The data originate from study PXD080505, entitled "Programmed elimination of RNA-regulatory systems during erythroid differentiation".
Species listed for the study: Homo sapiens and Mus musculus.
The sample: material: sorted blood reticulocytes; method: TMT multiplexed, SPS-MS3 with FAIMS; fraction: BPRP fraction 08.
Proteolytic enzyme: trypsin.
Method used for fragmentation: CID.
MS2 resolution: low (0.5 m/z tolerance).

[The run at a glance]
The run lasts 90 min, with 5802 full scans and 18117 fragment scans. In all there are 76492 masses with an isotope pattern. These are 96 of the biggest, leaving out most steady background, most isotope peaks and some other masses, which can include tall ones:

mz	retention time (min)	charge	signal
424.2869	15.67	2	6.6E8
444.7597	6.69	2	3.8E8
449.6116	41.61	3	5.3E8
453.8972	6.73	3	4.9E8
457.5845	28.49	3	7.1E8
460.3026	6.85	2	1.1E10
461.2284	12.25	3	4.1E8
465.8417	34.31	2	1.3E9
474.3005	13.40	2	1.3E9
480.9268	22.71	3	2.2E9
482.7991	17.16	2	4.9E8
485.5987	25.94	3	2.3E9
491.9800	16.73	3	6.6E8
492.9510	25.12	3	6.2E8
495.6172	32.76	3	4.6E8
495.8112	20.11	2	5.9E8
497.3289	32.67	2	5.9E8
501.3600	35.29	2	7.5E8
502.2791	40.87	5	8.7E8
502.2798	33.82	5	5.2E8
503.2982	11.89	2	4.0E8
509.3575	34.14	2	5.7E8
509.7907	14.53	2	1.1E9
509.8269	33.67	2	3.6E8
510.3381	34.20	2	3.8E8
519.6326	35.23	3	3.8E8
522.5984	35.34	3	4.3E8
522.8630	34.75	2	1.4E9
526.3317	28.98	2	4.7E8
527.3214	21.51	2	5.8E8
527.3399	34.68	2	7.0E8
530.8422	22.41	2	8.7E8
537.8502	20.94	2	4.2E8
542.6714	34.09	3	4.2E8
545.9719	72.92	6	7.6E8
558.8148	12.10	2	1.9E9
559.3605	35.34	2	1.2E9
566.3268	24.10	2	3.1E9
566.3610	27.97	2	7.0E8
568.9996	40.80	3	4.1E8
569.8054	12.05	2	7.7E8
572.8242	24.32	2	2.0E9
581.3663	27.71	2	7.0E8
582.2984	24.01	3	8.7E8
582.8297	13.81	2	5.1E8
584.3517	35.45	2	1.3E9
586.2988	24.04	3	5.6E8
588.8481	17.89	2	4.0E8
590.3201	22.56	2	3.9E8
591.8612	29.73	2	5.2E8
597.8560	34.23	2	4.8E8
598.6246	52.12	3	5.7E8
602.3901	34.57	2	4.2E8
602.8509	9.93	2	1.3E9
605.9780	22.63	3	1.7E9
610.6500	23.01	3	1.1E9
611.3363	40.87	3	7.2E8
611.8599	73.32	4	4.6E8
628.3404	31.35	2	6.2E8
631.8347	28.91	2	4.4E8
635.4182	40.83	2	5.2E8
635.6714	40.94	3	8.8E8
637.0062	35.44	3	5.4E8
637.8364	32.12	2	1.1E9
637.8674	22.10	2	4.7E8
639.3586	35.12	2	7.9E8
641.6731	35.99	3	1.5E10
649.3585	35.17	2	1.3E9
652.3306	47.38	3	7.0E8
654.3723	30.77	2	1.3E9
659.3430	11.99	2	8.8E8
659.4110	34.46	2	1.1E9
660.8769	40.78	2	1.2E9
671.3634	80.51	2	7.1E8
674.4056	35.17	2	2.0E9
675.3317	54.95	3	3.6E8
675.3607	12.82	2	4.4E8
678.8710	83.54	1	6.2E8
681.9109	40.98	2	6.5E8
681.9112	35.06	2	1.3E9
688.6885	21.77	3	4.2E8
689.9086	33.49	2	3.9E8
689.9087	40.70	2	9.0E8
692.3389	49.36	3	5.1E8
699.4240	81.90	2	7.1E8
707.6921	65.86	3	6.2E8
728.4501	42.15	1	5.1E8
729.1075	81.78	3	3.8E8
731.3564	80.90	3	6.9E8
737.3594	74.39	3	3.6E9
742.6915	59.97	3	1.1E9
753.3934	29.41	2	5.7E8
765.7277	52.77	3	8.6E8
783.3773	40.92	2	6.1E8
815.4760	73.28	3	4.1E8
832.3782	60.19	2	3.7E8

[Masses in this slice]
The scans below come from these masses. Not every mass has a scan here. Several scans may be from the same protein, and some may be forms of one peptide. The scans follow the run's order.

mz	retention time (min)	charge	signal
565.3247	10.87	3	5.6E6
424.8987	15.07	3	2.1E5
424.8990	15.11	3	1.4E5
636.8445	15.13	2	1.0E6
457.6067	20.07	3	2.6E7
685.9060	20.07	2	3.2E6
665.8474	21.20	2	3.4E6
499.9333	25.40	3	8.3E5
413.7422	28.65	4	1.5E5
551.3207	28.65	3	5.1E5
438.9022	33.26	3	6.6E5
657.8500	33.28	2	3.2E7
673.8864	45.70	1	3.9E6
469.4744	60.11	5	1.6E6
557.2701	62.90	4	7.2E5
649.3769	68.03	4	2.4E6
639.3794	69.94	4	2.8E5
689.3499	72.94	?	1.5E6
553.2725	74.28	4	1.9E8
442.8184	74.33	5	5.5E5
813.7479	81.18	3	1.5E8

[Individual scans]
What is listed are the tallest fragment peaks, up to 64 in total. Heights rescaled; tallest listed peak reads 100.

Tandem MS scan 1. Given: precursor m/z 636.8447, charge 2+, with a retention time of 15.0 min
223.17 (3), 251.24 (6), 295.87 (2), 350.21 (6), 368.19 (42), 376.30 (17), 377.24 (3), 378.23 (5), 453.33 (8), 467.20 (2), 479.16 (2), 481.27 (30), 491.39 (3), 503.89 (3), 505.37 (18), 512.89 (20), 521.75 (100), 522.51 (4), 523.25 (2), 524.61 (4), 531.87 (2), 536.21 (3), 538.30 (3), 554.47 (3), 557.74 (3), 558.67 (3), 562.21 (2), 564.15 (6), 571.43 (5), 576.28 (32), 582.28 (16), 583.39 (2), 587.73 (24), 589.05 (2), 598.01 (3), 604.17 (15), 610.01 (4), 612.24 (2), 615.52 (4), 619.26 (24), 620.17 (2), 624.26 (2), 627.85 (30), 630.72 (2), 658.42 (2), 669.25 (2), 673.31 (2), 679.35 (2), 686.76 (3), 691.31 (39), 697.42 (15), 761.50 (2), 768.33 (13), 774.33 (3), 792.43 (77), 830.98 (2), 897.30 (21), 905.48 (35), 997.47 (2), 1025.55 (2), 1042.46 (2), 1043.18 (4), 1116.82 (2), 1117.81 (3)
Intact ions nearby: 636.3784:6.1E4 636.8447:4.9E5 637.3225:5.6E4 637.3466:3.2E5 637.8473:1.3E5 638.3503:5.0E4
Interpreted peaks: 376.30 is y1 +K[TMT6plex] | 505.37 is y2 +E | 576.28 is y3 +A | 691.31 is y4 +D | 792.43 is y5 +T | 905.48 is y6 +L | 521.75 is y7 2+ +H | 571.43 is y8 2+ +V | 368.19 is b3 +MVH | 481.27 is b4 +L | 582.28 is b5 +T | 697.42 is b6 +D | 768.33 is b7 +A | 897.30 is b8 +E | 673.31 is y4-H2O | 774.33 is y5-H2O | 1025.55 is y7-NH3 | 512.89 is y7-H2O 2+ | 350.21 is b3-H2O | 679.35 is b6-H2O | 453.33 is y6 2+ or a4 | 627.85 is parent-H2O 2+ | 377.24 is y1 isotope | 583.39 is b5 isotope
Peptide candidates:
#1 MVHLTDAEK[TMT6plex]: secure, 99%
Protein: Hemoglobin subunit beta-1 (Hbb-b1, P02088) (or a close relative)

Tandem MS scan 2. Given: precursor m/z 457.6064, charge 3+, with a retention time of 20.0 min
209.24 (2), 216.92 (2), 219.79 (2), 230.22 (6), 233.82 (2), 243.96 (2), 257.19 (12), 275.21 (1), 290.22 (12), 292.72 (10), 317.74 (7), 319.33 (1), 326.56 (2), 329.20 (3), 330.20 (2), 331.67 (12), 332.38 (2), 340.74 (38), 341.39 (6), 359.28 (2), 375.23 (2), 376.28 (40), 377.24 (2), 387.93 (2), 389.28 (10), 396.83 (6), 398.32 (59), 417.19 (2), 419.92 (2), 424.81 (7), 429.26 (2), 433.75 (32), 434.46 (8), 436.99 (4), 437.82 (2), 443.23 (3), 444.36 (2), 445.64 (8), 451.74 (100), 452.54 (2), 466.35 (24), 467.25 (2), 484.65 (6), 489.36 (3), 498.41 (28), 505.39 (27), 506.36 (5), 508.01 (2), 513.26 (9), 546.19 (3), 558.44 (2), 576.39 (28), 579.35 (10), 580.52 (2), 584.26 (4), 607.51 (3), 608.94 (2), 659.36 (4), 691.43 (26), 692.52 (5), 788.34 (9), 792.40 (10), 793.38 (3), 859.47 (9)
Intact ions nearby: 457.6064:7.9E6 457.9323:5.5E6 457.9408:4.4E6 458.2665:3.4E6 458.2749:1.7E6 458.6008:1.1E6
Relative to scan 1, the neutral mass is about 98.12 Da heavier. The peaks in common include scan 1's y1, y2, y3, y4 and y5. Moved by the same mass: scan 1's b3 to 466.35 (b2 here), b4 to 579.35 (b3 here).
Interpreted peaks: 376.28 is y1 +K[TMT6plex] | 505.39 is y2 +E | 576.39 is y3 +A | 691.43 is y4 +D | 792.40 is y5 +T | 396.83 is y5 2+ | 329.20 is b1 +[TMT6plex]-V | 466.35 is b2 +H | 579.35 is b3 +L | 290.22 is b3 2+ | 340.74 is b4 2+ +T | 398.32 is b5 2+ +D | 433.75 is b6 2+ +A | 498.41 is b7 2+ +E | 331.67 is b4-H2O 2+ | 389.28 is b5-H2O 2+ | 451.74 is parent-H2O 3+ | 377.24 is y1 isotope | 467.25 is b2 isotope | 506.36 is y2 isotope | 580.52 is b3 isotope | 692.52 is y4 isotope | 793.38 is y5 isotope
Peptide candidates:
#1 [TMT6plex]-VHLTDAEK[TMT6plex]: secure, 99%
Protein: Hemoglobin subunit beta-1 (Hbb-b1, P02088) (or a close relative)

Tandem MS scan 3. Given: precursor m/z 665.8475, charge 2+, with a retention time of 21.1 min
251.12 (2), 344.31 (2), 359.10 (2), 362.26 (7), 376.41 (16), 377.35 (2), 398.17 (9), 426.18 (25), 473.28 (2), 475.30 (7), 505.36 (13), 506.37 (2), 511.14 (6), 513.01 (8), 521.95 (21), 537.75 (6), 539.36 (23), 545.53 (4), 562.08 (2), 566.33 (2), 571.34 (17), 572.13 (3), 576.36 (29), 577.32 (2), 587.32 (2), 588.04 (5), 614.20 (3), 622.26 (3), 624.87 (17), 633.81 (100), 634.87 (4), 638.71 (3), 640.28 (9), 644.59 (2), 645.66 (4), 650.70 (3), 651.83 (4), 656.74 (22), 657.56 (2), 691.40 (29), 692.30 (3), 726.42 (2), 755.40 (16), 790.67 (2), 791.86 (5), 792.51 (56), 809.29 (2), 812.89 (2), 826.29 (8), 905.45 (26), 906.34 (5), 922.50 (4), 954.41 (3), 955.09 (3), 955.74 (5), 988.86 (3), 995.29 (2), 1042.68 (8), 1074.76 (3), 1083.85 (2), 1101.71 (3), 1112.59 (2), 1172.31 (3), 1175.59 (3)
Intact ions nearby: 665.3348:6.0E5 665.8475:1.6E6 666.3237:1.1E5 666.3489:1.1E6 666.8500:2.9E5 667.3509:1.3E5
Relative to scan 1, the neutral mass is about 58.01 Da heavier. The peaks in common include scan 1's y1, y2, y3, y4, y5, y6, y7 2+ and y8 2+. Shifted by that mass: scan 1's b3 to 426.18, b4 to 539.36, b5 to 640.28, b6 to 755.40, b7 to 826.29.
Interpreted peaks: 376.41 is y1 +K[TMT6plex] | 505.36 is y2 +E | 576.36 is y3 +A | 691.40 is y4 +D | 792.51 is y5 +T | 905.45 is y6 +L | 1042.68 is y7 +H | 521.95 is y7 2+ | 571.34 is y8 2+ +V | 426.18 is b3 +[Acetyl]-M[Oxidation]VH | 539.36 is b4 +L | 640.28 is b5 +T | 755.40 is b6 +D | 826.29 is b7 +A | 513.01 is y7-H2O 2+ | 622.26 is b5-H2O | 398.17 is a3 | 656.74 is parent-H2O 2+ | 377.35 is y1 isotope | 506.37 is y2 isotope | 577.32 is y3 isotope | 692.30 is y4 isotope | 906.34 is y6 isotope
Peptide candidates:
#1 [Acetyl]-M[Oxidation]VHLTDAEK[TMT6plex]: secure, 99%
Protein: Hemoglobin subunit beta-1 (Hbb-b1, P02088) (or a close relative)

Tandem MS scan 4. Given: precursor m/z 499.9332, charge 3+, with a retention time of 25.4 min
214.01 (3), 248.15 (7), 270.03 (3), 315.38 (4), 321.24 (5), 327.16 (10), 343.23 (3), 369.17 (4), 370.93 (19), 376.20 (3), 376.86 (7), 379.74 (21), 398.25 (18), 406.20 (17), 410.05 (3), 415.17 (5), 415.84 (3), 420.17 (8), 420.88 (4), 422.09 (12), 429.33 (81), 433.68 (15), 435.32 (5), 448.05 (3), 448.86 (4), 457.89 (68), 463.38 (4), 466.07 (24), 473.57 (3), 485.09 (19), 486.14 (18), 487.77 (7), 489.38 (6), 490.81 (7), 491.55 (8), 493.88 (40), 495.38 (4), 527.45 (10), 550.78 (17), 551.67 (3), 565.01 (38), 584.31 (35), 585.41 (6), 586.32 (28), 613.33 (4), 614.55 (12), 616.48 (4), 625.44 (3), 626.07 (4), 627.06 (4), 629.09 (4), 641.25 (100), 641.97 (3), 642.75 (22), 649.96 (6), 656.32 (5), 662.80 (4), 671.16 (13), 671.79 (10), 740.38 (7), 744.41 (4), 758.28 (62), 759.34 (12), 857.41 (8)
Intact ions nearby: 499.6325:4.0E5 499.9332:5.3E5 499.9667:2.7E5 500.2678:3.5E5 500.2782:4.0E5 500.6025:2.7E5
Interpreted peaks: none
Peptide candidates: not identified

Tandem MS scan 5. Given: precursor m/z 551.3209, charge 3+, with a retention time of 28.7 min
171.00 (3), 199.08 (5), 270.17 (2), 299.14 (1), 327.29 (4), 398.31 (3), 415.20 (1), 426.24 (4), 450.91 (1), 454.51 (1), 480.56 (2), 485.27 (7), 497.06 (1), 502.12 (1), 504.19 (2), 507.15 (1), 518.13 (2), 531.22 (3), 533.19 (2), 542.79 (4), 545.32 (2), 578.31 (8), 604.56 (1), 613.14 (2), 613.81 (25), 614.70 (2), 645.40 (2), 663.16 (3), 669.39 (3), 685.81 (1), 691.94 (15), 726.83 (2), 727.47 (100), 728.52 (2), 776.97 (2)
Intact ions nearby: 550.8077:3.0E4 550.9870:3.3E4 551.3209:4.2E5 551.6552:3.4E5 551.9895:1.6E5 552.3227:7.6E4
Interpreted peaks: 578.31 is y8 2+ | 613.81 is y9 2+ +A | 691.94 is y11 2+ +GV | 727.47 is y12 2+ +A | 485.27 is y12 3+ | 776.97 is y13 2+ +V | 199.08 is b2 +VV | 327.29 is b4 +AG | 426.24 is b5 +V | 669.39 is b8 +ATA | 398.31 is a5
Peptide candidates:
#1 VVAGVATALGHK[TMT6plex]YH: secure, 99%
Protein: a variant or close relative of Hemoglobin subunit beta-1 (Hbb-b1, P02088)

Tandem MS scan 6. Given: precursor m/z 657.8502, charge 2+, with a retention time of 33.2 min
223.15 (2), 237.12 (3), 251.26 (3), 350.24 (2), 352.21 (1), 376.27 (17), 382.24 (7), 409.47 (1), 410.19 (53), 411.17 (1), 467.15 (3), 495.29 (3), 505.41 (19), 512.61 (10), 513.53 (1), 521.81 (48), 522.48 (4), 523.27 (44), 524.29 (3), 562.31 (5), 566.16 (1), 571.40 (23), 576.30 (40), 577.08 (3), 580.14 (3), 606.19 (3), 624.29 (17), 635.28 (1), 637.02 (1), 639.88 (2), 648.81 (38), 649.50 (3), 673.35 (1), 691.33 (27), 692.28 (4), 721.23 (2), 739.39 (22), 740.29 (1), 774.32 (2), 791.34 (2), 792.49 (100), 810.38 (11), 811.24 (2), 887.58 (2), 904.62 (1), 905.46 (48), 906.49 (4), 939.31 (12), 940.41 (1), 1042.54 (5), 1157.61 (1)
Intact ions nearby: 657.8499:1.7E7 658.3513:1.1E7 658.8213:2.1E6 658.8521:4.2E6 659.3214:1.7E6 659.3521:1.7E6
Compared with scan 3, this peptide measures about 15.99 Da lighter. Recurring here: that scan's y2, y3, y4, y5, y6, y7, y7 2+ and y8 2+. Moved by the same mass: scan 3's b3 to 410.19, b4 to 523.27, b5 to 624.29, b6 to 739.39, b7 to 810.38.
Interpreted peaks: 376.27 is y1 +K[TMT6plex] | 505.41 is y2 +E | 576.30 is y3 +A | 691.33 is y4 +D | 792.49 is y5 +T | 905.46 is y6 +L | 1042.54 is y7 +H | 521.81 is y7 2+ | 571.40 is y8 2+ +V | 410.19 is b3 +[Acetyl]-MVH | 523.27 is b4 +L | 624.29 is b5 +T | 739.39 is b6 +D | 810.38 is b7 +A | 939.31 is b8 +E | 673.35 is y4-H2O | 774.32 is y5-H2O | 887.58 is y6-H2O | 562.31 is y8-H2O 2+ | 606.19 is b5-H2O | 721.23 is b6-H2O | 382.24 is a3 | 495.29 is a4 | 648.81 is parent-H2O 2+ | 411.17 is b3 isotope | 524.29 is b4 isotope | 692.28 is y4 isotope | 740.29 is b6 isotope | 811.24 is b7 isotope | 906.49 is y6 isotope | 940.41 is b8 isotope
Peptide candidates:
#1 [Acetyl]-MVHLTDAEK[TMT6plex]: secure, 99%
Protein: Hemoglobin subunit beta-1 (Hbb-b1, P02088) (or a close relative)

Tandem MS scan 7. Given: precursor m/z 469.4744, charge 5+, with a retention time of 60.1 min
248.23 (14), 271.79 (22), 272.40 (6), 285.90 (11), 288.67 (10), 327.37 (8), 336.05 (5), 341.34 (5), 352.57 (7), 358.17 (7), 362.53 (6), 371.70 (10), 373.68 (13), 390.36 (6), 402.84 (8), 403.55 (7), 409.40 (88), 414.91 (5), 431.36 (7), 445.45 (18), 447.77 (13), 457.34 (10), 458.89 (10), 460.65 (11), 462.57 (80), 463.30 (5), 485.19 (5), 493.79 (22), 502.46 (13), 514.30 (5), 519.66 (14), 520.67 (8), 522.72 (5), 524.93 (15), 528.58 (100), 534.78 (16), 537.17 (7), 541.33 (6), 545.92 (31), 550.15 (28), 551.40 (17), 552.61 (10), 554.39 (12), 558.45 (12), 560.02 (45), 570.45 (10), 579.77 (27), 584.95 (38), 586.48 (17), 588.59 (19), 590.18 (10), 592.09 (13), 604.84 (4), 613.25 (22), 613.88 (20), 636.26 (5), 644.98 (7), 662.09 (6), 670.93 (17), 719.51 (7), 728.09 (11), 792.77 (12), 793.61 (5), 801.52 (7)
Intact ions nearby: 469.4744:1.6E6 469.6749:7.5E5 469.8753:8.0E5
Interpreted peaks: 528.58 is y7 2+ | 584.95 is y8 2+ +L | 409.40 is y9 3+ +G | 670.93 is y10 2+ +D | 728.09 is y11 2+ +N | 801.52 is y12 2+ +F | 457.34 is b2 +K[TMT6plex]V | 570.45 is b3 +I | 285.90 is b3 2+ | 445.45 is b6 2+ +TAF | 502.46 is b7 2+ +N | 560.02 is b8 2+ +D | 588.59 is b9 2+ +G | 644.98 is b10 2+ +L | 558.45 is y3-H2O or y13 3+
Peptide candidates:
#1 K[TMT6plex]VITAFNDGLNHLDSLK[TMT6plex]: probable, 85%
#2 [TMT6plex]-KVITAFNDGLNHLDSLK[TMT6plex]: outside chance, 10%
Positional isomers that this scan does not fully resolve.
Protein: Hemoglobin subunit beta-1 (Hbb-b1, P02088) (or a close relative)

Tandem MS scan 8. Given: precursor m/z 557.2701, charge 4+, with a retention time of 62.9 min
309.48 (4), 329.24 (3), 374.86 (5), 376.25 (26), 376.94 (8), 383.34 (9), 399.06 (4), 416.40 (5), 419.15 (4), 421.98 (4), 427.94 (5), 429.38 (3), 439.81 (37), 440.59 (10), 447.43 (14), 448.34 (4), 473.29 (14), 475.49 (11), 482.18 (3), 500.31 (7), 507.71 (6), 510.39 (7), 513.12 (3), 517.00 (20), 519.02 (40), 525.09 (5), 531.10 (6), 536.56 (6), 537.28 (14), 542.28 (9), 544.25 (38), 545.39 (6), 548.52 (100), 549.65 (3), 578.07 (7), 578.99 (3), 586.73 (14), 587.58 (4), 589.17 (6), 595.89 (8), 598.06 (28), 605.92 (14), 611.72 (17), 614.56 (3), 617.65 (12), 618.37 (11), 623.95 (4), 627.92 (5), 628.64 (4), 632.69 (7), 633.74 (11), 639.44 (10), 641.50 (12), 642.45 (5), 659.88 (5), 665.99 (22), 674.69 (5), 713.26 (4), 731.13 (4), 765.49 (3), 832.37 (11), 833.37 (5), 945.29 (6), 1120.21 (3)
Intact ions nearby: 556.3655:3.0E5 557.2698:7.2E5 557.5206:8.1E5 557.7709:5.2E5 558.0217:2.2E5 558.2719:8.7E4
Interpreted peaks: 376.25 is y1 +K[TMT6plex] | 447.43 is y2 +A | 618.37 is y4 +GN | 765.49 is y5 +M[Oxidation] | 383.34 is y5 2+ | 439.81 is y6 2+ +I | 475.49 is y7 2+ +A | 519.02 is y8 2+ +S | 598.06 is y10 2+ +SA | 641.50 is y11 2+ +S | 513.12 is b4 | 832.37 is b7 +FGD | 945.29 is b8 +L | 473.29 is b8 2+ | 517.00 is b9 2+ +S | 595.89 is b11 2+ +SA | 639.44 is b12 2+ +S | 586.73 is b11-H2O 2+ | 665.99 is b13-H2O 2+ | 448.34 is y2 isotope
Peptide candidates:
#1 YFDSFGDLSSASAIM[Oxidation]GNAK[TMT6plex]: secure, 99%
Protein: Hemoglobin subunit beta-1 (Hbb-b1, P02088) (or a close relative)

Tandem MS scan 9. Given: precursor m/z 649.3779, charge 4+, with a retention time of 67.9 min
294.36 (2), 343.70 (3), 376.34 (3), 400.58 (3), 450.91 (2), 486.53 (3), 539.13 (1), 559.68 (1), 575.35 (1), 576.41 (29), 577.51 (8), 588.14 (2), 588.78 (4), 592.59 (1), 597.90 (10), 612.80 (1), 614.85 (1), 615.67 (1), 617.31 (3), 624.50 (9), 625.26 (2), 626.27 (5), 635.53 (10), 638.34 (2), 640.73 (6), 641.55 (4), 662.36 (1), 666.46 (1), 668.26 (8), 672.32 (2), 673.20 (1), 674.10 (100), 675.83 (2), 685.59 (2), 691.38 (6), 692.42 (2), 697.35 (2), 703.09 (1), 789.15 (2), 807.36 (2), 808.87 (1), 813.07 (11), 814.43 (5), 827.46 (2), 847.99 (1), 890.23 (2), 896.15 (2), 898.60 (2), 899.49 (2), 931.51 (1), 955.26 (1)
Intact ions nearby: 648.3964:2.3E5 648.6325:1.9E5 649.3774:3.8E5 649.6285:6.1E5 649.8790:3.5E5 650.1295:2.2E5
Interpreted peaks: none
Peptide candidates: not identified

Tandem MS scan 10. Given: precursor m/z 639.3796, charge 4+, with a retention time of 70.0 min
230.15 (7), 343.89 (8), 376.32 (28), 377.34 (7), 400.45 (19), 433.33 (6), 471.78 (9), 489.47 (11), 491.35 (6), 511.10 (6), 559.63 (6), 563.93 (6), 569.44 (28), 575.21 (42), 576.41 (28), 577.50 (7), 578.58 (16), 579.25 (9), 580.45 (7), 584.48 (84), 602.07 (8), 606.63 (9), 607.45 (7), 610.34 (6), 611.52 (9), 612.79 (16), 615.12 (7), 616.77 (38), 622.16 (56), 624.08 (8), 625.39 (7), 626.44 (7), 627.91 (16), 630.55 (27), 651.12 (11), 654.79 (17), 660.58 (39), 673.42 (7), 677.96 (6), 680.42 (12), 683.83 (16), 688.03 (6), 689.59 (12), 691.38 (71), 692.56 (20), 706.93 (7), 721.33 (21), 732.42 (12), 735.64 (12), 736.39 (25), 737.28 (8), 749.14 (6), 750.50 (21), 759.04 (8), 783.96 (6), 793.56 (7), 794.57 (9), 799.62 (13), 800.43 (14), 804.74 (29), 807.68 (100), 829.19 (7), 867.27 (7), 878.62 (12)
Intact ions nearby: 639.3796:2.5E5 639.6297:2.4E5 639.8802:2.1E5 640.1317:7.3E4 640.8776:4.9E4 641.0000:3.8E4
Interpreted peaks: 376.32 is y1 +K[TMT6plex] | 489.47 is y2 +L | 576.41 is y3 +S | 691.38 is y4 +D | 878.62 is y14 2+ | 343.89 is b2 2+ +[TMT6plex]-K[TMT6plex]V | 799.62 is b3 +I | 400.45 is b3 2+ | 750.50 is b10 2+ | 807.68 is b11 2+ +N | 584.48 is b12 3+ +H | 622.16 is b13 3+ +L | 660.58 is b14 3+ +D | 673.42 is y4-H2O | 377.34 is y1 isotope | 577.50 is y3 isotope | 692.56 is y4 isotope
Peptide candidates:
#1 [TMT6plex]-K[TMT6plex]VITAFND[Dehydrated]GLNHLDSLK[TMT6plex]: favoured, 65%
#2 [TMT6plex]-K[TMT6plex]VIT[Dehydrated]AFNDGLNHLDSLK[TMT6plex]: outside chance, 20%
Positional isomers that this scan does not fully resolve.
Protein: Hemoglobin subunit beta-1 (Hbb-b1, P02088) (or a close relative)

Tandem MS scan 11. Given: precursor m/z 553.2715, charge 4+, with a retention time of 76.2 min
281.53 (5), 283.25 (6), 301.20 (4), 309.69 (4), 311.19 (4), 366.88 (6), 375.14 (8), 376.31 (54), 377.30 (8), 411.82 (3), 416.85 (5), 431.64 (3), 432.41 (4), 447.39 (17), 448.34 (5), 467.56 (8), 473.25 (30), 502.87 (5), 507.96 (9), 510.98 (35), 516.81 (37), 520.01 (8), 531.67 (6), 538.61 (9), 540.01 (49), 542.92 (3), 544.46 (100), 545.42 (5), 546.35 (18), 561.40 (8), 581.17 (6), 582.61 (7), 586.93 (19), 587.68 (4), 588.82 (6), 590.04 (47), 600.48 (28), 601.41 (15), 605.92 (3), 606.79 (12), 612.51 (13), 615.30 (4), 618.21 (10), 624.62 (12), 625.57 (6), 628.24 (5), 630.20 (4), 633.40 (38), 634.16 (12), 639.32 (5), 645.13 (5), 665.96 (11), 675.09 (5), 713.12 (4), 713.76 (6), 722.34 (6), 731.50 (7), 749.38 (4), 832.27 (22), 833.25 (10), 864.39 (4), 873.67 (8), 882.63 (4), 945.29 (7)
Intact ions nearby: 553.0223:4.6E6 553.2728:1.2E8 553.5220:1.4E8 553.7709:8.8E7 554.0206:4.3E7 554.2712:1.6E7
Against scan 8, this peptide measures about 15.99 Da lighter. Recurring here: that scan's b7, b8, b8 2+, b9 2+, y1, y2 and y4. Shifted by that mass, divided by the ion's charge: scan 8's y5 to 749.38, y7 2+ to 467.56, y8 2+ to 510.98, y10 2+ to 590.04, y11 2+ to 633.40.
Interpreted peaks: 376.31 is y1 +K[TMT6plex] | 447.39 is y2 +A | 561.40 is y3 +N | 618.21 is y4 +G | 749.38 is y5 +M | 467.56 is y7 2+ +AI | 510.98 is y8 2+ +S | 546.35 is y9 2+ +A | 590.04 is y10 2+ +S | 633.40 is y11 2+ +S | 311.19 is b2 +YF | 832.27 is b7 | 945.29 is b8 +L | 473.25 is b8 2+ | 516.81 is b9 2+ +S | 600.48 is y4-H2O | 507.96 is b9-H2O 2+ | 586.93 is b11-H2O 2+ | 665.96 is b13-H2O 2+ | 873.67 is b17-H2O 2+ | 377.30 is y1 isotope | 448.34 is y2 isotope | 601.41 is y4-H2O isotope | 833.25 is b7 isotope
Peptide candidates:
#1 YFDSFGDLSSASAIMGNAK[TMT6plex]: secure, 99%
Protein: Hemoglobin subunit beta-1 (Hbb-b1, P02088) (or a close relative)

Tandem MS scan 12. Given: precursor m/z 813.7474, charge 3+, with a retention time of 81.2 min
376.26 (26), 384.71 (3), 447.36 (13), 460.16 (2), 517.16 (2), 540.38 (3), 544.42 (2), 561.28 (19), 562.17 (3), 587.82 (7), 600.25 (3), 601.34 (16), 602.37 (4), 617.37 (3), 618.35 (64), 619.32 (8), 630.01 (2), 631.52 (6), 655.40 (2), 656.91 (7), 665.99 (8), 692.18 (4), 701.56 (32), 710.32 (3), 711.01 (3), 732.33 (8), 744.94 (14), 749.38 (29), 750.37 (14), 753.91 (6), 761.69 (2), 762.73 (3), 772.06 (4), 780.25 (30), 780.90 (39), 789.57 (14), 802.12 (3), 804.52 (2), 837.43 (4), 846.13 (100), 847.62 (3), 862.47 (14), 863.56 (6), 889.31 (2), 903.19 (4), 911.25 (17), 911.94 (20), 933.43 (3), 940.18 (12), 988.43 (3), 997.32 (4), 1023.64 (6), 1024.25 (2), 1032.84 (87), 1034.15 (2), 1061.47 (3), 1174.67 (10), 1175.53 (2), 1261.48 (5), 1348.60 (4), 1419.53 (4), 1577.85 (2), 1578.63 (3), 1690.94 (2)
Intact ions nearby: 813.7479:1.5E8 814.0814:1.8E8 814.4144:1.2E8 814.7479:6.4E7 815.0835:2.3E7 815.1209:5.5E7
Against scan 11, the neutral mass is about 229.16 Da heavier. Recurring here: scan 11's y1, y2, y3, y4 and y5. Moved by the same mass, divided by the ion's charge: scan 11's b2 to 540.38, b7 to 1061.47, b8 to 1174.67, b9 2+ to 631.52.
Interpreted peaks: 376.26 is y1 +K[TMT6plex] | 447.36 is y2 +A | 561.28 is y3 +N | 618.35 is y4 +G | 749.38 is y5 +M | 862.47 is y6 +I | 933.43 is y7 +A | 540.38 is b2 +[TMT6plex]-YF | 655.40 is b3 +D | 889.31 is b5 +SF | 1061.47 is b7 +GD | 1174.67 is b8 +L | 1261.48 is b9 +S | 631.52 is b9 2+ | 1348.60 is b10 +S | 1419.53 is b11 +A | 710.32 is b11 2+ | 753.91 is b12 2+ +S | 1577.85 is b13 +A | 789.57 is b13 2+ | 1690.94 is b14 +I | 846.13 is b14 2+ | 911.25 is b15 2+ +M | 940.18 is b16 2+ +G | 1032.84 is b18 2+ +NA | 600.25 is y4-H2O | 601.34 is y4-NH3 | 732.33 is y5-NH3 | 701.56 is b11-H2O 2+ | 744.94 is b12-H2O 2+ | 780.25 is b13-H2O 2+ | 562.17 is y3 isotope | 602.37 is y4-NH3 isotope | 619.32 is y4 isotope | 750.37 is y5 isotope | 863.56 is y6 isotope | 1175.53 is b8 isotope
Peptide candidates:
#1 [TMT6plex]-YFDSFGDLSSASAIMGNAK[TMT6plex]: secure, 99%
Protein: Hemoglobin subunit beta-1 (Hbb-b1, P02088) (or a close relative)

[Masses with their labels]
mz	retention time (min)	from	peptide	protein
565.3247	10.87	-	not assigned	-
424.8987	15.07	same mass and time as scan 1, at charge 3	MVHLTDAEK[TMT6plex]	Hbb-b1 (or a close relative)
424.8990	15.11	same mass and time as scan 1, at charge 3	MVHLTDAEK[TMT6plex]	Hbb-b1 (or a close relative)
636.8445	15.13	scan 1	MVHLTDAEK[TMT6plex]	Hbb-b1 (or a close relative)
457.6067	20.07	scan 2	[TMT6plex]-VHLTDAEK[TMT6plex]	Hbb-b1 (or a close relative)
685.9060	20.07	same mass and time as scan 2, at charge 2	[TMT6plex]-VHLTDAEK[TMT6plex]	Hbb-b1 (or a close relative)
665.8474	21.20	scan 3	[Acetyl]-M[Oxidation]VHLTDAEK[TMT6plex]	Hbb-b1 (or a close relative)
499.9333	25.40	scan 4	not assigned	-
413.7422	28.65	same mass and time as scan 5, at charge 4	VVAGVATALGHK[TMT6plex]YH	a variant or close relative of Hbb-b1
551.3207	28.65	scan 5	VVAGVATALGHK[TMT6plex]YH	a variant or close relative of Hbb-b1
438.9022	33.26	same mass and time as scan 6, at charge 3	[Acetyl]-MVHLTDAEK[TMT6plex]	Hbb-b1 (or a close relative)
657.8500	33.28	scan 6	[Acetyl]-MVHLTDAEK[TMT6plex]	Hbb-b1 (or a close relative)
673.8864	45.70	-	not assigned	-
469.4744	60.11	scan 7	K[TMT6plex]VITAFNDGLNHLDSLK[TMT6plex] (site uncertain)	Hbb-b1 (or a close relative)
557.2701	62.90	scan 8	YFDSFGDLSSASAIM[Oxidation]GNAK[TMT6plex]	Hbb-b1 (or a close relative)
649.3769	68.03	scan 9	not assigned	-
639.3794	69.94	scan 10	[TMT6plex]-K[TMT6plex]VITAFND[Dehydrated]GLNHLDSLK[TMT6plex] (site uncertain)	Hbb-b1 (or a close relative)
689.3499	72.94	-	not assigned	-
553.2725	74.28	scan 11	YFDSFGDLSSASAIMGNAK[TMT6plex]	Hbb-b1 (or a close relative)
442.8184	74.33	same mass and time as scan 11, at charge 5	YFDSFGDLSSASAIMGNAK[TMT6plex]	Hbb-b1 (or a close relative)
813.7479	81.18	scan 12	[TMT6plex]-YFDSFGDLSSASAIMGNAK[TMT6plex]	Hbb-b1 (or a close relative)

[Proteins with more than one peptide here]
- Scans 1, 2, 3, 5, 6, 7, 8, 10, 11 and 12: 5 peptides of Hemoglobin subunit beta-1 (Hbb-b1, P02088) or of its close relatives.